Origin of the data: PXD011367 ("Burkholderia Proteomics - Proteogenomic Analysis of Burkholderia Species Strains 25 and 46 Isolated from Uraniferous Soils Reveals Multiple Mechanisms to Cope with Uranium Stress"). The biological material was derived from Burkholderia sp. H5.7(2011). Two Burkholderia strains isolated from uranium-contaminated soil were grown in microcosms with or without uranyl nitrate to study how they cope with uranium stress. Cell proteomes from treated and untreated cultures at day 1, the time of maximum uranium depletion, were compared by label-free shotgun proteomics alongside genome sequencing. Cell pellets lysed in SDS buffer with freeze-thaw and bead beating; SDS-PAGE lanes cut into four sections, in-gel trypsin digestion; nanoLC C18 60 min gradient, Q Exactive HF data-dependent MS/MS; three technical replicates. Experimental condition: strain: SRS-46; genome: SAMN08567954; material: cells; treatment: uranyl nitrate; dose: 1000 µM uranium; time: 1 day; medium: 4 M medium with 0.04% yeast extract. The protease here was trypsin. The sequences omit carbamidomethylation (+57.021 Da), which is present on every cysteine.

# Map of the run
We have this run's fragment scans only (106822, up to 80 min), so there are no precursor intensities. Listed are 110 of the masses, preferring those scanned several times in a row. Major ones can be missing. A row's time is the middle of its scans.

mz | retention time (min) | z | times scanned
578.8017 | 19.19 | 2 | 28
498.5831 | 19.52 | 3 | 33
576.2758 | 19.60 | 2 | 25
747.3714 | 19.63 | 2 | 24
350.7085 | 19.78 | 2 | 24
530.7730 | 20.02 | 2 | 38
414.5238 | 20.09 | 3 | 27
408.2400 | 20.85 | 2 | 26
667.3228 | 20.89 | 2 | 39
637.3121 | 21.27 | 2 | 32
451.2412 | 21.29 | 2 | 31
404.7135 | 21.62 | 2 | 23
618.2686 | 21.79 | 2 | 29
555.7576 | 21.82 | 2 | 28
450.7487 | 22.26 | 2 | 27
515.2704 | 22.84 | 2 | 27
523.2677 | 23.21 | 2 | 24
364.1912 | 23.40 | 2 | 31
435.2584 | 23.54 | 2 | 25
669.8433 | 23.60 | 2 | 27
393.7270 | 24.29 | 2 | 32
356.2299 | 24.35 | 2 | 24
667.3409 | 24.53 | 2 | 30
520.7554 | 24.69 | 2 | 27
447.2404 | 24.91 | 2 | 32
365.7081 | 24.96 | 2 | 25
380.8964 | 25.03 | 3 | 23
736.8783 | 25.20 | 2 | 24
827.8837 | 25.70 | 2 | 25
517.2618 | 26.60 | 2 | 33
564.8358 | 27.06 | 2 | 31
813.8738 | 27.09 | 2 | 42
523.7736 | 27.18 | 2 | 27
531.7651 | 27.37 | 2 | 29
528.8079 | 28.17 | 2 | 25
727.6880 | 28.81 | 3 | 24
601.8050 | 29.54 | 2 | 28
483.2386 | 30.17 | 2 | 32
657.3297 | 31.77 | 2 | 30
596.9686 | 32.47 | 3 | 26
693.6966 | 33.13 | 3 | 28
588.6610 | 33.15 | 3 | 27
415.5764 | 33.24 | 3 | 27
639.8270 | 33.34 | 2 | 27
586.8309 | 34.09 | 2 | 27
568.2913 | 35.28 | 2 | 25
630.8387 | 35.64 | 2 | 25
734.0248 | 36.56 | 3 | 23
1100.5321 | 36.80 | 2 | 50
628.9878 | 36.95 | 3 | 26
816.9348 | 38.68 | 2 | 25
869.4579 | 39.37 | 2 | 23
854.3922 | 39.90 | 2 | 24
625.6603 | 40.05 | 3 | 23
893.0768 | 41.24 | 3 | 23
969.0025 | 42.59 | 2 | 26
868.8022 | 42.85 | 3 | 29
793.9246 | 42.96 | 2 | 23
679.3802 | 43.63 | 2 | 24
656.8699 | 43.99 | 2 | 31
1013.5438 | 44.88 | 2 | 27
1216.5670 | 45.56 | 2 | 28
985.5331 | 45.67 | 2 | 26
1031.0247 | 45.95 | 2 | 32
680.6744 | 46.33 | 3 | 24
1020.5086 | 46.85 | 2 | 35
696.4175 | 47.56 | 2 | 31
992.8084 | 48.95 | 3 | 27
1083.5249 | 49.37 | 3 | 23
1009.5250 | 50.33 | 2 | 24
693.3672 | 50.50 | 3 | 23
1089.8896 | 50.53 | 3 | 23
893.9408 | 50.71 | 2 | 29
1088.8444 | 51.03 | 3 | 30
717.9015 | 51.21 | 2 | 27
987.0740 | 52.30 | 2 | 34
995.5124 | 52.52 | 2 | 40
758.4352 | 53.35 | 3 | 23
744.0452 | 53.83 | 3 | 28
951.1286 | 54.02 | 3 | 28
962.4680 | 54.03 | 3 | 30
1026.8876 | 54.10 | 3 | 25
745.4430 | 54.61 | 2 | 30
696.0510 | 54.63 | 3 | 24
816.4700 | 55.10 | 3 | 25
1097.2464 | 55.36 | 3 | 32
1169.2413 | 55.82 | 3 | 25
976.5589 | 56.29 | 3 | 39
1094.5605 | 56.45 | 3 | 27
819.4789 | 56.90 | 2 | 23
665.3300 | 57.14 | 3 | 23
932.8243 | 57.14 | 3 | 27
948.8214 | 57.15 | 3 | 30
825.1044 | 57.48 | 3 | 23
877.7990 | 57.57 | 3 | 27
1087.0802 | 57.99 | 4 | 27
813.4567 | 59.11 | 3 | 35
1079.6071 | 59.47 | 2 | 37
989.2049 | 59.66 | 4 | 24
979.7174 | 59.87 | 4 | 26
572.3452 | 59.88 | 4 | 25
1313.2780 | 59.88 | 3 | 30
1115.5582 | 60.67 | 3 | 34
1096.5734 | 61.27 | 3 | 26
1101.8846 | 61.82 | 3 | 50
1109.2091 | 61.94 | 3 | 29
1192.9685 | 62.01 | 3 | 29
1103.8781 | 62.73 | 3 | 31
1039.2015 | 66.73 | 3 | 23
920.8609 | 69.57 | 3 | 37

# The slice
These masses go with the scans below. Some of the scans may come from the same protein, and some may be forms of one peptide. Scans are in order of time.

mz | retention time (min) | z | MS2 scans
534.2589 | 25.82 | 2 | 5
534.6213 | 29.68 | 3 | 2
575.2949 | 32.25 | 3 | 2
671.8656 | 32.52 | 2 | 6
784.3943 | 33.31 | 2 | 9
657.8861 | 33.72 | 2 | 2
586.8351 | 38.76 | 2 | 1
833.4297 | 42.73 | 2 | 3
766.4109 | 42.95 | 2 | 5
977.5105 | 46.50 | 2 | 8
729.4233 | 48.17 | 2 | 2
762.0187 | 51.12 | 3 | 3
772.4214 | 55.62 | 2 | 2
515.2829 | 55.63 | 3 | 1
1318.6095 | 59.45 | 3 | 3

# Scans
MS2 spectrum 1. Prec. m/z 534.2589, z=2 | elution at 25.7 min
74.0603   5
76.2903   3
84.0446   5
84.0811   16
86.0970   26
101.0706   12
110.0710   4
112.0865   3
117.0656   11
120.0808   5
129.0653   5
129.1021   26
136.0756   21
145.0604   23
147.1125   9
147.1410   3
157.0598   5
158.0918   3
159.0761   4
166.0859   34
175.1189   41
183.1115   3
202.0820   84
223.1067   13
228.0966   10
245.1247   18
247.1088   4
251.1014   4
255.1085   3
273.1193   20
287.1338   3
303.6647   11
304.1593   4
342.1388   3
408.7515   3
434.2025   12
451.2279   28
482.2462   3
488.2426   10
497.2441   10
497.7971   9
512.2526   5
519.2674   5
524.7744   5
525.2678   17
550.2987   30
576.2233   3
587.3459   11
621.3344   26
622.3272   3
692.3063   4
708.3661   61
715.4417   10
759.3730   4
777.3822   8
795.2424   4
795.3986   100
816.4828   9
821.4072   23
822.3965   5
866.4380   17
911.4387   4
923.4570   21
Peak labels: 175.12: y1 +R; 304.16: y2 +E; 451.23: y3 +F; 550.30: y4 +V; 621.33: y5 +A; 708.37: y6 +S; 795.40: y7 +S; 866.44: y8 +A; 923.46: y9 +G; 145.06: b2 +SG; 202.08: b3 +G; 273.12: b4 +A; 158.09: y1-NH3; 287.13: y2-NH3; 434.20: y3-NH3; 777.38: y7-H2O; 255.11: b4-H2O; 342.14: b5-H2O; 117.07: a2; 245.12: a4; 101.07: int(GA-CO); 129.07: int(GA); 159.08: int(AS); 84.04: imm(E-H2O); 112.09: imm(R-NH3); 120.08: imm(F)
Proposed peptide: SGGASSAVFER - 99%

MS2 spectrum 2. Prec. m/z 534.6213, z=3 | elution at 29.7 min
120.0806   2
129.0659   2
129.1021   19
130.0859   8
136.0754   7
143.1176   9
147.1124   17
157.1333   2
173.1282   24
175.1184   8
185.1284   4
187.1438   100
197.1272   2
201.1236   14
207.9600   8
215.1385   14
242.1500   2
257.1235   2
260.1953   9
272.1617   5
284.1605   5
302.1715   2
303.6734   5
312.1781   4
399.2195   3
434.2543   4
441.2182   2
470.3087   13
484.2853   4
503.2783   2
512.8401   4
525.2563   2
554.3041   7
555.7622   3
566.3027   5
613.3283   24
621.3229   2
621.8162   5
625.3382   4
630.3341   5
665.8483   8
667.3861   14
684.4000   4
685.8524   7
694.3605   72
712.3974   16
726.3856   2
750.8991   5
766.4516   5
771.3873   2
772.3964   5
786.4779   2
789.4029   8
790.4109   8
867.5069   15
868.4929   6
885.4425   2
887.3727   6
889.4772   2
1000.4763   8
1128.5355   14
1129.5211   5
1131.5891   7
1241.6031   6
Peak labels: 147.11: y1 +K; 260.20: y2 +L; 786.48: y6; 1131.59: y9 +TED; 566.30: y9^2+; 630.33: y10^2+ +Q; 665.85: y11^2+ +A; 694.36: y12^2+ +G; 750.90: y13^2+ +L; 215.14: b2 +TL; 272.16: b3 +G; 129.10: y1-H2O; 130.09: y1-NH3; 621.32: y10-H2O^2+; 621.82: y10-NH3^2+; 685.85: y12-NH3^2+; 197.13: b2-H2O; 554.30: b6-H2O; 187.14: a2; 129.07: int(GA); 242.15: int(IQ); 257.12: int(GAQ)
Proposed peptide: TLGAQTEDREIQLK - 99%
Likely also present: RVEVEVVGTQEVQK (3+), giving 484.29: b4; 503.28: y4; 613.33: b5; 712.40: b6; 789.40: y7

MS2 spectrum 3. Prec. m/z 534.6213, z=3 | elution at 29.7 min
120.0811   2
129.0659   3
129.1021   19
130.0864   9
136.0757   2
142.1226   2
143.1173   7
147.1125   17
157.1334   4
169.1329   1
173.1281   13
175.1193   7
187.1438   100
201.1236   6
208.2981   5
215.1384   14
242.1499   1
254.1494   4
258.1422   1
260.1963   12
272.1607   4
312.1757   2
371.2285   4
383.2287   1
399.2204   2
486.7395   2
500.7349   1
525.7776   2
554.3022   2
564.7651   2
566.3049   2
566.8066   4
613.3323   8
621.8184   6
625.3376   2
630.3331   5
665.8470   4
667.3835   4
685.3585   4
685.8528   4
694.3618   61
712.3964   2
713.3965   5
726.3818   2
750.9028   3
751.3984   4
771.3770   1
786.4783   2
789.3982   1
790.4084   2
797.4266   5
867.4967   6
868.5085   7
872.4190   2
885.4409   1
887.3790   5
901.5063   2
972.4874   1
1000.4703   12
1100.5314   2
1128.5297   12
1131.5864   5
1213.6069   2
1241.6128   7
The same precursor as scan 2 and at about the same time. Shared peaks include that scan's y2, y6, y9, y9^2+, y10^2+, y11^2+, y12^2+ and y13^2+.
Peak labels: 147.11: y1 +K; 260.20: y2 +L; 786.48: y6; 901.51: y7 +D; 1131.59: y9 +TE; 566.30: y9^2+; 630.33: y10^2+ +Q; 665.85: y11^2+ +A; 694.36: y12^2+ +G; 750.90: y13^2+ +L; 215.14: b2 +TL; 272.16: b3 +G; 486.74: b9^2+; 129.10: y1-H2O; 130.09: y1-NH3; 371.23: y3-NH3; 621.82: y10-NH3^2+; 685.36: y12-H2O^2+; 685.85: y12-NH3^2+; 254.15: b3-H2O; 187.14: a2; 129.07: int(GA); 242.15: int(IQ); 751.40: y13^2+ isotope
Proposed peptide: TLGAQTEDREIQLK - 99%

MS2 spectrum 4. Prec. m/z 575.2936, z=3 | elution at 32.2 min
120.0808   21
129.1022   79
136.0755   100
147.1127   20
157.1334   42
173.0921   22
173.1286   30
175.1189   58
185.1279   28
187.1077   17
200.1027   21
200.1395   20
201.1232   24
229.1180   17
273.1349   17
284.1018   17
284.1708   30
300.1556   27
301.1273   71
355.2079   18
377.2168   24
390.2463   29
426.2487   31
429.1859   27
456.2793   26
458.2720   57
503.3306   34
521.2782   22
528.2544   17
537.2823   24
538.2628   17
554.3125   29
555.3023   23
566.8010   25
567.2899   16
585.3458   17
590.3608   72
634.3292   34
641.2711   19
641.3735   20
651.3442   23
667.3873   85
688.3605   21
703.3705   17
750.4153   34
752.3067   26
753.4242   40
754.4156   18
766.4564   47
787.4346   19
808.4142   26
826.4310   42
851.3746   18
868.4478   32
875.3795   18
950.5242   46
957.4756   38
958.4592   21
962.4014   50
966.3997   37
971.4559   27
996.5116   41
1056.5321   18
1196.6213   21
Peak labels: 175.12: y1 +R; 390.25: y3 +SK; 503.33: y4 +L; 590.36: y5 +S; 753.42: y6 +Y; 377.22: y6^2+; 868.45: y7 +D; 996.51: y9 +GA; 555.30: y10^2+ +L; 1196.62: y11 +S; 301.13: b2 +YH; 429.19: b3 +Q; 528.25: b4 +V; 971.46: b9; 703.37: y13-H2O^2+; 273.13: a2; 136.08: imm(Y)
Proposed peptide: YHQVSLGADYSLSKR - 90%
Likely also present: AQTVVLAEYR (2+), giving 200.10: b2; 538.26: y4; 651.34: y5; 750.42: y6; 950.52: y8

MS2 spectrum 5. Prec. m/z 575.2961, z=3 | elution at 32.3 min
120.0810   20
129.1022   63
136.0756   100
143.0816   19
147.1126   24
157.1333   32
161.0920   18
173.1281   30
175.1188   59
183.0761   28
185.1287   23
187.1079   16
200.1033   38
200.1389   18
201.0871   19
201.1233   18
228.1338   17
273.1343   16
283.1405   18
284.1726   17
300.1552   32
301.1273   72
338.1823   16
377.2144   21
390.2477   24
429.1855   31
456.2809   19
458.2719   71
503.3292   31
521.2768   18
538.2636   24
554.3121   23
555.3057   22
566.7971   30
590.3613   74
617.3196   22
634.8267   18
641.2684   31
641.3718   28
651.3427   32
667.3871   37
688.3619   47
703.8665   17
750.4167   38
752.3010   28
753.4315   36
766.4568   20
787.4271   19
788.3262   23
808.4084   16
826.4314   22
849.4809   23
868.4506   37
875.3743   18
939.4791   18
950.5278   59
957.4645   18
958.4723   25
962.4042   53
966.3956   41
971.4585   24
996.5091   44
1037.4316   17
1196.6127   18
The same precursor as scan 4 and at about the same time. Recurring here: scan 4's y4, y5, y6, y6^2+, y7, y9, y10^2+ and y11.
Peak labels: 175.12: y1 +R; 390.25: y3 +SK; 503.33: y4 +L; 590.36: y5 +S; 753.43: y6 +Y; 377.21: y6^2+; 868.45: y7 +D; 939.48: y8 +A; 996.51: y9 +G; 555.31: y10^2+ +L; 1196.61: y11 +S; 301.13: b2 +YH; 429.19: b3 +Q; 971.46: b9; 703.87: y13-NH3^2+; 273.13: a2; 136.08: imm(Y)
Proposed peptide: YHQVSLGADYSLSKR - 99%
Likely also present: AQTVVLAEYR (2+), giving 200.10: b2; 338.18: y2; 538.26: y4; 651.34: y5; 750.42: y6; 849.48: y7; 950.53: y8

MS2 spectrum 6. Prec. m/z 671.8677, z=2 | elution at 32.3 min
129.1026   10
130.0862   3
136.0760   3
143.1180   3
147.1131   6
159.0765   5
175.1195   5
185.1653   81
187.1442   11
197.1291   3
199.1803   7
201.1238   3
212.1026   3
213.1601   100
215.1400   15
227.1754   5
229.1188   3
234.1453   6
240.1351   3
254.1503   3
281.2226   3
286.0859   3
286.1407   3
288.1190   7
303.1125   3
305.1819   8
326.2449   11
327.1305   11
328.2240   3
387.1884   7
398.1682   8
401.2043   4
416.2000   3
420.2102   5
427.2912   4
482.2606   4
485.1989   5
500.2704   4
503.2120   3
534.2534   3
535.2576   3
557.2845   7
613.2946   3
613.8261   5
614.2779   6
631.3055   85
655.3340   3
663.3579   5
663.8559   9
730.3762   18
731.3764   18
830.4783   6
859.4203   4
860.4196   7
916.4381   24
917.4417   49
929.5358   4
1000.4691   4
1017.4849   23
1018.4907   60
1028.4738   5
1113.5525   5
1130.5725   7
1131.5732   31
Peak labels: 147.11: y1 +K; 234.15: y2 +S; 305.18: y3 +A; 420.21: y4 +D; 534.25: y5 +N; 631.31: y6 +P; 730.38: y7 +V; 859.42: y8 +E; 916.44: y9 +G; 1017.48: y10 +T; 1130.57: y11 +L; 213.16: b2 +VL; 326.24: b3 +L; 427.29: b4 +T; 129.10: y1-H2O; 130.09: y1-NH3; 613.29: y6-H2O; 614.28: y6-NH3; 1000.47: y10-NH3; 1113.55: y11-NH3; 185.17: a2; 663.36: parent-NH3^2+; 159.08: int(TG); 187.14: int(LT-CO); 197.13: int(VP); 199.18: int(LL-CO); 201.12: int(EV-CO); 212.10: int(PN); 215.14: int(LT); 227.18: int(LL); 229.12: int(EV); 286.14: int(GEV); 288.12: int(TGE); 327.13: int(PND); 328.22: int(LLT); 387.19: int(TGEV); 398.17: int(PNDA); 401.20: int(LTGE); 485.20: int(PNDAS)
Proposed peptide: VLLTGEVPNDASK - 99%

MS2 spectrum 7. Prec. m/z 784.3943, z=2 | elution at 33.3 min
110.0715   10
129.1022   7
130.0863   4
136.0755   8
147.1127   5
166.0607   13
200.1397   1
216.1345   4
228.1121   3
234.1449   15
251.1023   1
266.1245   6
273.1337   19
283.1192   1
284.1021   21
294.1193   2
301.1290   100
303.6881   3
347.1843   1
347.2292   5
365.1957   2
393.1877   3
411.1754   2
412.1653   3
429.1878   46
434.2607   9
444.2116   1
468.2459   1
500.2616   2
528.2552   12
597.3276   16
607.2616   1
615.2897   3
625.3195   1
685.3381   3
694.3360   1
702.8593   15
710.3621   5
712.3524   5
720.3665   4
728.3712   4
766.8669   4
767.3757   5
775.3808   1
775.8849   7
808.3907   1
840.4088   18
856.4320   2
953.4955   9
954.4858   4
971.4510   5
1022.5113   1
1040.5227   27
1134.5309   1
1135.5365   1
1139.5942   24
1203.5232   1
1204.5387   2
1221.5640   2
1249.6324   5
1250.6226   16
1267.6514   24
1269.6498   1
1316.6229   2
Compared with scan 4, this peptide measures about 156.08 Da lighter. Recurring here: that scan's b2, b3, b4 and b9. Moved by the same mass: that scan's y6 to 597.33 (y5 here), y7 to 712.35 (y6 here), y9 to 840.41 (y8 here), y11 to 1040.52 (y10 here).
Peak labels: 147.11: y1 +K; 234.14: y2 +S; 347.23: y3 +L; 434.26: y4 +S; 597.33: y5 +Y; 712.35: y6 +D; 840.41: y8 +GA; 953.50: y9 +L; 1040.52: y10 +S; 1139.59: y11 +V; 1267.65: y12 +Q; 702.86: y13^2+ +H; 301.13: b2 +YH; 429.19: b3 +Q; 528.26: b4 +V; 615.29: b5 +S; 728.37: b6 +L; 856.43: b8 +GA; 971.45: b9 +D; 1134.53: b10 +Y; 1221.56: b11 +S; 129.10: y1-H2O; 130.09: y1-NH3; 216.13: y2-H2O; 694.34: y6-H2O; 468.25: y9-H2O^2+; 1022.51: y10-H2O; 1249.63: y12-H2O; 1250.62: y12-NH3; 625.32: y12-H2O^2+; 283.12: b2-H2O; 411.18: b3-H2O; 412.17: b3-NH3; 710.36: b6-H2O; 767.38: b7-H2O; 1316.62: b12-H2O; 273.13: a2; 500.26: a4; 775.38: parent-H2O^2+; 775.88: parent-NH3^2+; 251.10: int(YS); 266.12: int(HQ); 365.20: int(HQV); 110.07: imm(H); 136.08: imm(Y); 1135.54: b10 isotope
Proposed peptide: YHQVSLGADYSLSK - 99%

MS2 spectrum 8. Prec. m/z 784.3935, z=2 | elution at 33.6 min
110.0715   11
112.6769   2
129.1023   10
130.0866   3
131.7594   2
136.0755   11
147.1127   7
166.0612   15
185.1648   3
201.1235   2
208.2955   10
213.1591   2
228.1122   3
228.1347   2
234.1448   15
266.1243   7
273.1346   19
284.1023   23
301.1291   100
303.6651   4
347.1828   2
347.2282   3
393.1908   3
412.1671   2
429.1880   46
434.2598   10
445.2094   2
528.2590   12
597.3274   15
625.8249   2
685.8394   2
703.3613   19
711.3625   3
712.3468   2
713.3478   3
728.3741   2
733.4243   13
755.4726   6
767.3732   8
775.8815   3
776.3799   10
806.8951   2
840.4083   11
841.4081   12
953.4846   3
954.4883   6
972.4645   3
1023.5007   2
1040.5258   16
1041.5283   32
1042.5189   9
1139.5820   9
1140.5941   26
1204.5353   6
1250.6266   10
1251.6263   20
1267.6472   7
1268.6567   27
The same precursor as scan 7 and at about the same time. The peaks in common include scan 7's y3, y4, y5, y6, y8, y9, y10 and y12.
Peak labels: 147.11: y1 +K; 234.14: y2 +S; 347.23: y3 +L; 434.26: y4 +S; 597.33: y5 +Y; 712.35: y6 +D; 840.41: y8 +GA; 953.48: y9 +L; 1040.53: y10 +S; 1267.65: y12 +QV; 301.13: b2 +YH; 429.19: b3 +Q; 528.26: b4 +V; 728.37: b6 +SL; 129.10: y1-H2O; 130.09: y1-NH3; 1023.50: y10-NH3; 1250.63: y12-NH3; 1204.54: b11-NH3; 273.13: a2; 775.88: parent-NH3^2+; 201.12: int(SL); 228.13: int(QV); 266.12: int(HQ); 110.07: imm(H); 136.08: imm(Y); 841.41: y8 isotope
Proposed peptide: YHQVSLGADYSLSK - 99%

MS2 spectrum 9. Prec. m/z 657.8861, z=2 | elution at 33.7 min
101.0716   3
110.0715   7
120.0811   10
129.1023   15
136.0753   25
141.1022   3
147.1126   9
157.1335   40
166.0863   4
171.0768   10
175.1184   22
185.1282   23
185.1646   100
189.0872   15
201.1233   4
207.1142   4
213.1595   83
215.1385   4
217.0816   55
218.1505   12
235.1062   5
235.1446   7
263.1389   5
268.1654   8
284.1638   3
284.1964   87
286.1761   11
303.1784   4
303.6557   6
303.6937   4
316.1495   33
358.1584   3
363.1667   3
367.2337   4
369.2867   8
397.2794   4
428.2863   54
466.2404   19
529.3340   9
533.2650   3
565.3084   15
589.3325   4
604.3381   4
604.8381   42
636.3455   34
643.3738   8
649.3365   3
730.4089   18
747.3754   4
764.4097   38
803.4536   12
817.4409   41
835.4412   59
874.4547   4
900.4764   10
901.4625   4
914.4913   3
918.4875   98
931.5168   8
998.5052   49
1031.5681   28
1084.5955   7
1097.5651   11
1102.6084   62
Peak labels: 147.11: y1 +K; 218.15: y2 +A; 428.29: y4 +PL; 529.33: y5 +T; 643.37: y6 +N; 730.41: y7 +S; 817.44: y8 +S; 918.49: y9 +T; 1031.57: y10 +I; 1102.61: y11 +A; 213.16: b2 +VI; 284.20: b3 +A; 397.28: b4 +I; 129.10: y1-H2O; 201.12: y2-NH3; 900.48: y9-H2O; 901.46: y9-NH3; 1084.60: y11-H2O; 185.16: a2; 369.29: a4; 157.13: int(IA-CO); 171.08: int(TS-H2O); 185.13: int(IA); 189.09: int(TS); 215.14: int(IT); 268.17: int(AIT-H2O); 286.18: int(AIT)
Proposed peptide: VIAITSSNTPLAK - 99%
Likely also present: TDVYAQAVYQR (2+), giving 175.12: y1; 217.08: b2; 303.18: y2; 316.15: b3; 466.24: y3; 565.31: y4; 636.35: y5; 764.41: y6; 835.44: y7; 998.51: y8; 1097.57: y9

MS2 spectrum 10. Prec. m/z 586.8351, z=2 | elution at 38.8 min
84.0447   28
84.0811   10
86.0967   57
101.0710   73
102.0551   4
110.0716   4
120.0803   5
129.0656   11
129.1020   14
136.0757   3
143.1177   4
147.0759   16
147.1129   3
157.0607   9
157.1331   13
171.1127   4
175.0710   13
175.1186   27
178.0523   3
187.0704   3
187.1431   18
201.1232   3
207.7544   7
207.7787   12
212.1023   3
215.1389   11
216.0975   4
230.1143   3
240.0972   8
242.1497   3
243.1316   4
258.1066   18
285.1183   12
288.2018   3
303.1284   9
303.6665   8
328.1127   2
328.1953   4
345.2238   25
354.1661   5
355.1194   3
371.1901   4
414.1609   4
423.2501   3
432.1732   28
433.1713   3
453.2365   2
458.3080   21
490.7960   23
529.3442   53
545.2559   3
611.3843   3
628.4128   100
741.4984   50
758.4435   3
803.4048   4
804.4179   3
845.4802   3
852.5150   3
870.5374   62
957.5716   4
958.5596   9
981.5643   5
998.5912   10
Peak labels: 175.12: y1 +R; 288.20: y2 +L; 345.22: y3 +G; 458.31: y4 +L; 529.34: y5 +A; 628.41: y6 +V; 741.50: y7 +I; 870.54: y8 +E; 998.59: y9 +Q; 175.07: b2 +SS; 303.13: b3 +Q; 432.17: b4 +E; 545.26: b5 +I; 328.20: y3-NH3; 611.38: y6-NH3; 981.56: y9-NH3; 490.80: y9-H2O^2+; 157.06: b2-H2O; 285.12: b3-H2O; 414.16: b4-H2O; 147.08: a2; 143.12: int(VA-CO); 171.11: int(VA); 215.14: int(EI-CO); 216.10: int(SQ); 230.11: int(QE-CO); 240.10: int(QE-H2O); 242.15: int(ALG); 243.13: int(EI); 258.11: int(QE); 371.19: int(QEI); 84.04: imm(E-H2O); 86.10: imm(L/I); 101.07: imm(Q); 102.06: imm(E)
Proposed peptide: SSQEIVALGLR - 65%; or SSQELVALGLR - 30%

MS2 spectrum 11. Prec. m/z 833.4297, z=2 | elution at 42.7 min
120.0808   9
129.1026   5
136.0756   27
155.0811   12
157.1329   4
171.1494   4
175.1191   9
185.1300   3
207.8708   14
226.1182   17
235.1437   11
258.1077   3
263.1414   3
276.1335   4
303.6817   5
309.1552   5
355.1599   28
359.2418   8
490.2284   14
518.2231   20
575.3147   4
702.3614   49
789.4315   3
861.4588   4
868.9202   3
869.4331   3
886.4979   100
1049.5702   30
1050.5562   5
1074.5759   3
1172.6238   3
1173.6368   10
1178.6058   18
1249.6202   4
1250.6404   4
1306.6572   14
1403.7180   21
Peak labels: 175.12: y1 +R; 359.24: y3 +AI; 575.31: y5 +TD; 789.43: y7 +TL; 886.50: y8 +P; 1049.57: y9 +Y; 1178.61: y10 +E; 1249.62: y11 +A; 1306.66: y12 +G; 1403.72: y13 +P; 702.36: y13^2+; 263.14: b2 +VY; 235.14: a2; 155.08: int(PG); 157.13: int(AI-CO); 185.13: int(AI); 226.12: int(PGA); 258.11: int(GAE); 355.16: int(PGAE); 518.22: int(PGAEY); 136.08: imm(Y)
Proposed peptide: VYPGAEYPTLTDAIR - 99%

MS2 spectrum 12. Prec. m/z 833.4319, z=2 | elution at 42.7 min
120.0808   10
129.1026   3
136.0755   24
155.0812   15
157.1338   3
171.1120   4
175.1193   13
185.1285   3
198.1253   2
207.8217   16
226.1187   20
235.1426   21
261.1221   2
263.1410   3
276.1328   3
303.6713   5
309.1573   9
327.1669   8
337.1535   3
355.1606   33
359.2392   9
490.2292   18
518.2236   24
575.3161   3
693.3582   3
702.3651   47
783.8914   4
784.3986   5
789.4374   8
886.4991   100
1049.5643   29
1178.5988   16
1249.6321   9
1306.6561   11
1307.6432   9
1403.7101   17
Same precursor as scan 11 and at about the same time. Recurring here: scan 11's y7, y8, y9, y10, y11, y12, y13 and y13^2+.
Peak labels: 175.12: y1 +R; 359.24: y3 +AI; 575.32: y5 +TD; 789.44: y7 +TL; 886.50: y8 +P; 1049.56: y9 +Y; 1178.60: y10 +E; 1249.63: y11 +A; 1306.66: y12 +G; 1403.71: y13 +P; 702.37: y13^2+; 783.89: y14^2+ +Y; 263.14: b2 +VY; 693.36: y13-H2O^2+; 235.14: a2; 155.08: int(PG); 157.13: int(AI-CO); 185.13: int(AI); 226.12: int(PGA); 261.12: int(YP); 355.16: int(PGAE); 518.22: int(PGAEY); 136.08: imm(Y); 784.40: y14^2+ isotope
Proposed peptide: VYPGAEYPTLTDAIR - 99%

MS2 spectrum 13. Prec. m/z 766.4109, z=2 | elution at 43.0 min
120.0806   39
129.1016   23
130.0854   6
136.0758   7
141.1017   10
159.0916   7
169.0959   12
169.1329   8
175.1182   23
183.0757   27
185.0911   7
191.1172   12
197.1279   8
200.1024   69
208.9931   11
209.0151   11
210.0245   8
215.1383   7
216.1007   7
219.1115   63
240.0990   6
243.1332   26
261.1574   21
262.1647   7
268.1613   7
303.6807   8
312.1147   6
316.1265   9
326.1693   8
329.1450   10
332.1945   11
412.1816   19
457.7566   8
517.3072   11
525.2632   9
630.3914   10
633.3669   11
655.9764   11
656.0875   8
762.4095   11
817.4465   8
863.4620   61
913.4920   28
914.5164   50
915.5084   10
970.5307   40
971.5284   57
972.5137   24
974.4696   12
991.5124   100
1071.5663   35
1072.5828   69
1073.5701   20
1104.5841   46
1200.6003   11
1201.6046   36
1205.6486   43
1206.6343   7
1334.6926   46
Peak labels: 175.12: y1 +R; 517.31: y4 +TQI; 630.39: y5 +I; 913.49: y8 +PGE; 970.53: y9 +G; 1071.57: y10 +T; 1200.60: y11 +E; 219.11: b2 +FA; 332.19: b3 +L; 191.12: a2; 120.08: imm(F)
Proposed peptide: FALETGPGEITQIR - 99%
Likely also present: AQETIQTELMTIR (2+), giving 200.10: b2; 329.15: b3; 633.37: y5; 762.41: y6; 863.46: y7; 991.51: y8; 1205.65: y10; 1334.69: y11

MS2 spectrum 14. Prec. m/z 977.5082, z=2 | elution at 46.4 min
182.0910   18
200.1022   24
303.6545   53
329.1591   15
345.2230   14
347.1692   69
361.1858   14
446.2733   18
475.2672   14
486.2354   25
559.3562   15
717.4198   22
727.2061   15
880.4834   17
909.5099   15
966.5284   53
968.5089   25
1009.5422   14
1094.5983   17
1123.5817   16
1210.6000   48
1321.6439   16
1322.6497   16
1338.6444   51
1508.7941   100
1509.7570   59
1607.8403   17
Peak labels: 345.22: y3 +LGR; 446.27: y4 +T; 559.36: y5 +L; 717.42: y7 +GT; 880.48: y8 +Y; 1123.58: y10 +DQ; 1210.60: y11 +S; 1338.64: y12 +Q; 1508.79: y14 +GL; 1607.84: y15 +V; 200.10: b2 +QA; 347.17: b3 +F; 1321.64: y12-NH3; 182.09: b2-H2O; 329.16: b3-H2O; 486.24: b5-NH3; 968.51: parent-H2O^2+; 1322.65: y12-NH3 isotope
Proposed peptide: QAFVGLQSDQYGTLTLGR - 99%

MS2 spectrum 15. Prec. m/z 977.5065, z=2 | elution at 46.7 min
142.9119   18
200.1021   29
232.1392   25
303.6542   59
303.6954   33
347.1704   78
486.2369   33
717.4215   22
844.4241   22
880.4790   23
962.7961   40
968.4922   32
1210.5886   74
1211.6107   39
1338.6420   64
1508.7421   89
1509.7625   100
Same precursor as scan 14 and at about the same time. Recurring here: that scan's b2, b3, y7, y8, y11 and y12.
Peak labels: 232.14: y2 +GR; 717.42: y7; 880.48: y8 +Y; 1210.59: y11 +SDQ; 1338.64: y12 +Q; 200.10: b2 +QA; 347.17: b3 +F; 1508.74: b14; 486.24: b5-NH3; 968.49: parent-H2O^2+
Proposed peptide: QAFVGLQSDQYGTLTLGR - 90%

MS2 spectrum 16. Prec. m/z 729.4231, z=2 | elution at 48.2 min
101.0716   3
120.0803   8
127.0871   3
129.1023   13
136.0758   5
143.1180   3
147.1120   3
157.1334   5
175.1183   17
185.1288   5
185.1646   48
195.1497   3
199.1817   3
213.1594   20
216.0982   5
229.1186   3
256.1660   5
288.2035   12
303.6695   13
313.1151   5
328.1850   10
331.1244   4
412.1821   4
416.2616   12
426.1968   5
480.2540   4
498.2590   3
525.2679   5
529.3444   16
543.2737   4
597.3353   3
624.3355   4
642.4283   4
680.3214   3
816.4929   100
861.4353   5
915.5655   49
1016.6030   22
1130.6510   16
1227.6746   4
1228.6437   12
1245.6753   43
Peak labels: 175.12: y1 +R; 288.20: y2 +L; 416.26: y3 +Q; 529.34: y4 +L; 642.43: y5 +I; 816.49: y7 +SS; 915.57: y8 +V; 1016.60: y9 +T; 1130.65: y10 +N; 1245.68: y11 +D; 213.16: b2 +VL; 328.19: b3 +D; 543.27: b5 +NT; 1227.67: y11-H2O; 1228.64: y11-NH3; 195.15: b2-H2O; 525.27: b5-H2O; 624.34: b6-H2O; 185.16: a2; 216.10: int(NT); 229.12: int(LD); 313.12: int(DNT-H2O); 331.12: int(DNT); 101.07: imm(Q)
Proposed peptide: VLDNTVSSILQLR - 99%

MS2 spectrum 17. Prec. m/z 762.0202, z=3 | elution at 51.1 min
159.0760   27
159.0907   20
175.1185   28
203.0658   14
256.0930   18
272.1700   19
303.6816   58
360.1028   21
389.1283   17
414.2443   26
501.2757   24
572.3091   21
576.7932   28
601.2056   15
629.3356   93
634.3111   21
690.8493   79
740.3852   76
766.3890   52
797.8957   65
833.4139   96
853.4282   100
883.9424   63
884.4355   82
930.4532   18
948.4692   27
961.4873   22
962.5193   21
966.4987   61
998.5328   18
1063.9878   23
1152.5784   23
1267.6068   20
Peak labels: 501.28: y5; 572.31: y6 +A; 629.34: y7 +G; 766.39: y8 +H; 853.43: y9 +S; 966.50: y10 +L; 1152.58: y11 +W; 576.79: y11^2+; 1267.61: y12 +D; 634.31: y12^2+; 690.85: y13^2+ +L; 740.39: y14^2+ +V; 797.90: y15^2+ +D; 833.41: y16^2+ +A; 883.94: y17^2+ +T; 948.47: y18^2+ +E; 159.08: b2 +AS; 389.13: b4 +DD; 256.09: b3-H2O; 601.21: b6-H2O; 203.07: int(SD); 360.10: int(DDE); 159.09: imm(W)
Proposed peptide: ASDDETADVLDWLSHGAS[+27.9949]PAAK - 85%; or none of these - 15%

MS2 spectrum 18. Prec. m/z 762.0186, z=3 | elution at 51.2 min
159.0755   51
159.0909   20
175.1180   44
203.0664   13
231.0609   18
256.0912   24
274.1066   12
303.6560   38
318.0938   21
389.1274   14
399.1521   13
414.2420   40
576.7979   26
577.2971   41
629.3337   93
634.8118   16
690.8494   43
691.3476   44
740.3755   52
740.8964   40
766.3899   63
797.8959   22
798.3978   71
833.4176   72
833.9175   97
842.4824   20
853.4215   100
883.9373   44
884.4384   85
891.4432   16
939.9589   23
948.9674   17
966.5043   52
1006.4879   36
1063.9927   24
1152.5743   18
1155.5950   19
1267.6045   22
Peak labels: 629.33: y7; 766.39: y8 +H; 853.42: y9 +S; 966.50: y10 +L; 1152.57: y11 +W; 576.80: y11^2+; 1267.60: y12 +D; 690.85: y13^2+ +L; 740.38: y14^2+ +V; 797.90: y15^2+ +D; 833.42: y16^2+ +A; 883.94: y17^2+ +T; 159.08: b2 +AS; 274.11: b3 +D; 389.13: b4 +D; 939.96: y18-NH3^2+; 256.09: b3-H2O; 203.07: int(SD); 231.06: int(DD); 318.09: int(SDD); 159.09: imm(W); 691.35: y13^2+ isotope; 833.92: y16^2+ isotope; 884.44: y17^2+ isotope
Proposed peptide: ASDDETADVLDWLSHGAS[+27.9949]PAAK - 50%; or none of these - 50%

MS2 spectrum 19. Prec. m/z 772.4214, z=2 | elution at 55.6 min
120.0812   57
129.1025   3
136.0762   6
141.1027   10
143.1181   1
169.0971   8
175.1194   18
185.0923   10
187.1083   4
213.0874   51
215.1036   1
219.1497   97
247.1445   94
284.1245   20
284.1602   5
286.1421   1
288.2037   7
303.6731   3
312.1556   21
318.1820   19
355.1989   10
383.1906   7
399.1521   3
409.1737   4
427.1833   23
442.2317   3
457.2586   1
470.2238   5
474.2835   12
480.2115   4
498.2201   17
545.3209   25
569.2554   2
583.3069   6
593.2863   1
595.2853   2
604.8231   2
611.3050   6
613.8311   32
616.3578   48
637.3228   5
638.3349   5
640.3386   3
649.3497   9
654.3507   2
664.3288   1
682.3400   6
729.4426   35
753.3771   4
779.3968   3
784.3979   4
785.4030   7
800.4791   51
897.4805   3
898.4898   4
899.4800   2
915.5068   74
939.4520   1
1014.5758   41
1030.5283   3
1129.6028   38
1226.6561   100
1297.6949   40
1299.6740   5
Peak labels: 175.12: y1 +R; 288.20: y2 +L; 474.28: y3 +W; 545.32: y4 +A; 616.36: y5 +A; 729.44: y6 +L; 800.48: y7 +A; 915.51: y8 +D; 1014.58: y9 +V; 1129.60: y10 +D; 1226.66: y11 +P; 613.83: y11^2+; 1297.69: y12 +A; 649.35: y12^2+; 247.14: b2 +FV; 318.18: b3 +A; 457.26: y3-NH3; 604.82: y11-H2O^2+; 640.34: y12-H2O^2+; 219.15: a2; 141.10: int(AP-CO); 169.10: int(AP); 185.09: int(PD-CO); 187.11: int(DV-CO); 213.09: int(PD); 215.10: int(DV); 284.12: int(APD); 286.14: int(VDA); 312.16: int(PDV); 383.19: int(VAPD); 427.18: int(PDVD); 498.22: int(PDVDA); 611.31: int(PDVDAL); 120.08: imm(F)
Proposed peptide: FVAPDVDALAAWLR - 99%

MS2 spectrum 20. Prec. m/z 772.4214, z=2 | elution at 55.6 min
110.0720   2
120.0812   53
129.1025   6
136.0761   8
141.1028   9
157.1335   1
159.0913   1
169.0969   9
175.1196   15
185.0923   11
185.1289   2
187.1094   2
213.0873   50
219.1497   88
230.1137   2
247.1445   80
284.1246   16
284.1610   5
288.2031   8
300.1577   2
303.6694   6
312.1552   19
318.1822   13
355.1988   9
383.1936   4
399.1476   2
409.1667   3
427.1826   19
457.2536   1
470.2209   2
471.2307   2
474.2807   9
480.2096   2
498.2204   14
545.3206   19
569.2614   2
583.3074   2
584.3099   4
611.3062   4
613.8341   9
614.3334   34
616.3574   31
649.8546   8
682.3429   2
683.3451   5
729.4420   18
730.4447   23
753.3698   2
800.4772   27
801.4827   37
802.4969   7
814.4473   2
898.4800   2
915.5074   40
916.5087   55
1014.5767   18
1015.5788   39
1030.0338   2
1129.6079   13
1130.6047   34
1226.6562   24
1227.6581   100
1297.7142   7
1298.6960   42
The same precursor as scan 19 and at about the same time. The peaks in common include that scan's y5, y6, y7, y8, y9, y10, y11 and y11^2+.
Peak labels: 175.12: y1 +R; 288.20: y2 +L; 474.28: y3 +W; 545.32: y4 +A; 616.36: y5 +A; 729.44: y6 +L; 800.48: y7 +A; 915.51: y8 +D; 1014.58: y9 +V; 1129.61: y10 +D; 1226.66: y11 +P; 613.83: y11^2+; 247.14: b2 +FV; 318.18: b3 +A; 457.25: y3-NH3; 898.48: y8-NH3; 219.15: a2; 141.10: int(AP-CO); 157.13: int(AL-CO); 169.10: int(AP); 185.09: int(PD-CO); 185.13: int(AL); 213.09: int(PD); 284.12: int(APD); 300.16: int(DAL); 312.16: int(PDV); 383.19: int(VAPD); 427.18: int(PDVD); 498.22: int(PDVDA); 611.31: int(PDVDAL); 120.08: imm(F); 159.09: imm(W)
Proposed peptide: FVAPDVDALAAWLR - 99%

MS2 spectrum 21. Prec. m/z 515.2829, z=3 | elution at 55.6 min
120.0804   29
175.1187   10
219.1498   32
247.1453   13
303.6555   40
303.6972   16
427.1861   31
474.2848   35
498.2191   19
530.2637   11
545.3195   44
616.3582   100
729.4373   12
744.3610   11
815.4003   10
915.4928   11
The same neutral mass as scan 19, at another charge and at about the same time. Recurring here: scan 19's b2, y1, y3, y4, y5, y6 and y8.
Peak labels: 175.12: y1 +R; 474.28: y3 +WL; 545.32: y4 +A; 616.36: y5 +A; 729.44: y6 +L; 915.49: y8 +DA; 247.15: b2 +FV; 530.26: b5 +APD; 744.36: b7 +VD; 815.40: b8 +A; 219.15: a2; 427.19: int(PDVD); 498.22: int(PDVDA); 120.08: imm(F)
Proposed peptide: FVAPDVDALAAWLR - 99%

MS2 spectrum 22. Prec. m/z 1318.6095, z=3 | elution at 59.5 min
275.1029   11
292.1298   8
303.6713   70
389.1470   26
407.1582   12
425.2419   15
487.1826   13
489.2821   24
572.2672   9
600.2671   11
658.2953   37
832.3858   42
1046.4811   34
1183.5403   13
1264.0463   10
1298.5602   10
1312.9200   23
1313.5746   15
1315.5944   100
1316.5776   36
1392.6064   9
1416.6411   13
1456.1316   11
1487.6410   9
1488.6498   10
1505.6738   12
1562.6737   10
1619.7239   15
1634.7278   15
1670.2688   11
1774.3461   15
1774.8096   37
Peak labels: 489.28: y4; 832.39: y7 +NND; 1046.48: y9 +VD; 1315.59: y12 +PGD; 658.30: y12^2+; 1416.64: y13 +T; 1634.73: y15 +FA; 1456.13: y27^2+; 1505.67: y28^2+ +V; 1619.72: y30^2+ +DL; 1774.35: y33^2+ +PLV; 292.13: b2 +QY; 407.16: b3 +D; 1298.56: y12-NH3; 275.10: b2-NH3; 389.15: b3-H2O; 487.18: b4-NH3; 600.27: b5-NH3; 1312.92: parent-NH3^3+; 425.24: int(DPLV)
Proposed peptide: QYDPLVDLVQAVTADNYFGSVFATPGDVDNNDNSLR + an aluminium ion in place of three protons (+23.958 Da) (site open) - 40%; or none of these - 60%

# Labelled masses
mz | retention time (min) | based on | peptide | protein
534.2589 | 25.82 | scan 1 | SGGASSAVFER | glk
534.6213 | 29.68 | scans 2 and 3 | TLGAQTEDREIQLK | BON domain protein (A0AB73FQ96)
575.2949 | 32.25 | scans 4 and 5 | YHQVSLGADYSLSKR | Porin (A0AAE8N9Q4)
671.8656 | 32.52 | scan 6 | VLLTGEVPNDASK | BON domain protein (A0AB73FQ96)
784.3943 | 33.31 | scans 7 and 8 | YHQVSLGADYSLSK | Porin (A0AAE8N9Q4)
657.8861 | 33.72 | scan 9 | VIAITSSNTPLAK | glk
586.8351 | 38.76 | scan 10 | SSQEIVALGLR (I or L uncertain) | Porin (A0AAE8N9Q4)
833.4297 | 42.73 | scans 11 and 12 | VYPGAEYPTLTDAIR | a variant or close relative of glk
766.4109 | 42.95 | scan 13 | FALETGPGEITQIR | glk
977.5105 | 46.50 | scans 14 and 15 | QAFVGLQSDQYGTLTLGR | Porin (A0AAE8N9Q4)
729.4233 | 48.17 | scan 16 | VLDNTVSSILQLR | a variant or close relative of glk
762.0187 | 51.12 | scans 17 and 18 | ASDDETADVLDWLSHGAS[+27.9949]PAAK | glk
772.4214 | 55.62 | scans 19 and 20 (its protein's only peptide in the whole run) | FVAPDVDALAAWLR | HAD family hydrolase (A0A2S8IVW4) (rests on one peptide)
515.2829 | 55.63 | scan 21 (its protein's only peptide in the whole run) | FVAPDVDALAAWLR | HAD family hydrolase (A0A2S8IVW4) (rests on one peptide)
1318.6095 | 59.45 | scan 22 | QYDPLVDLVQAVTADNYFGSVFATPGDVDNNDNSLR with an aluminium ion in place of three protons (+23.958 Da) (unlocalised) (only a guess) | Porin (A0AAE8N9Q4), if the peptide is right

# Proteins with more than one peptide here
- Scans 1, 9, 11, 12, 13, 16 and 17: 6 peptides of Glucokinase (glk, A0A0J5XF43, Burkholderia cepacia) or of its close relatives. Scan 18 may belong here too.
- Scans 2, 3 and 6: 2 peptides of BON domain protein (WJ53_23645, A0AB73FQ96, Burkholderia ubonensis). These scans cover residues 51-64 and 88-100 of its 266 residues.
- Scans 4, 5, 7, 8, 10, 14 and 15: 4 peptides of Porin (NCTC10661_00250, A0AAE8N9Q4, Burkholderia cepacia). These scans cover residues 101-118, 324-338 and 373-383 of its 386 residues. Scan 22 may belong here too.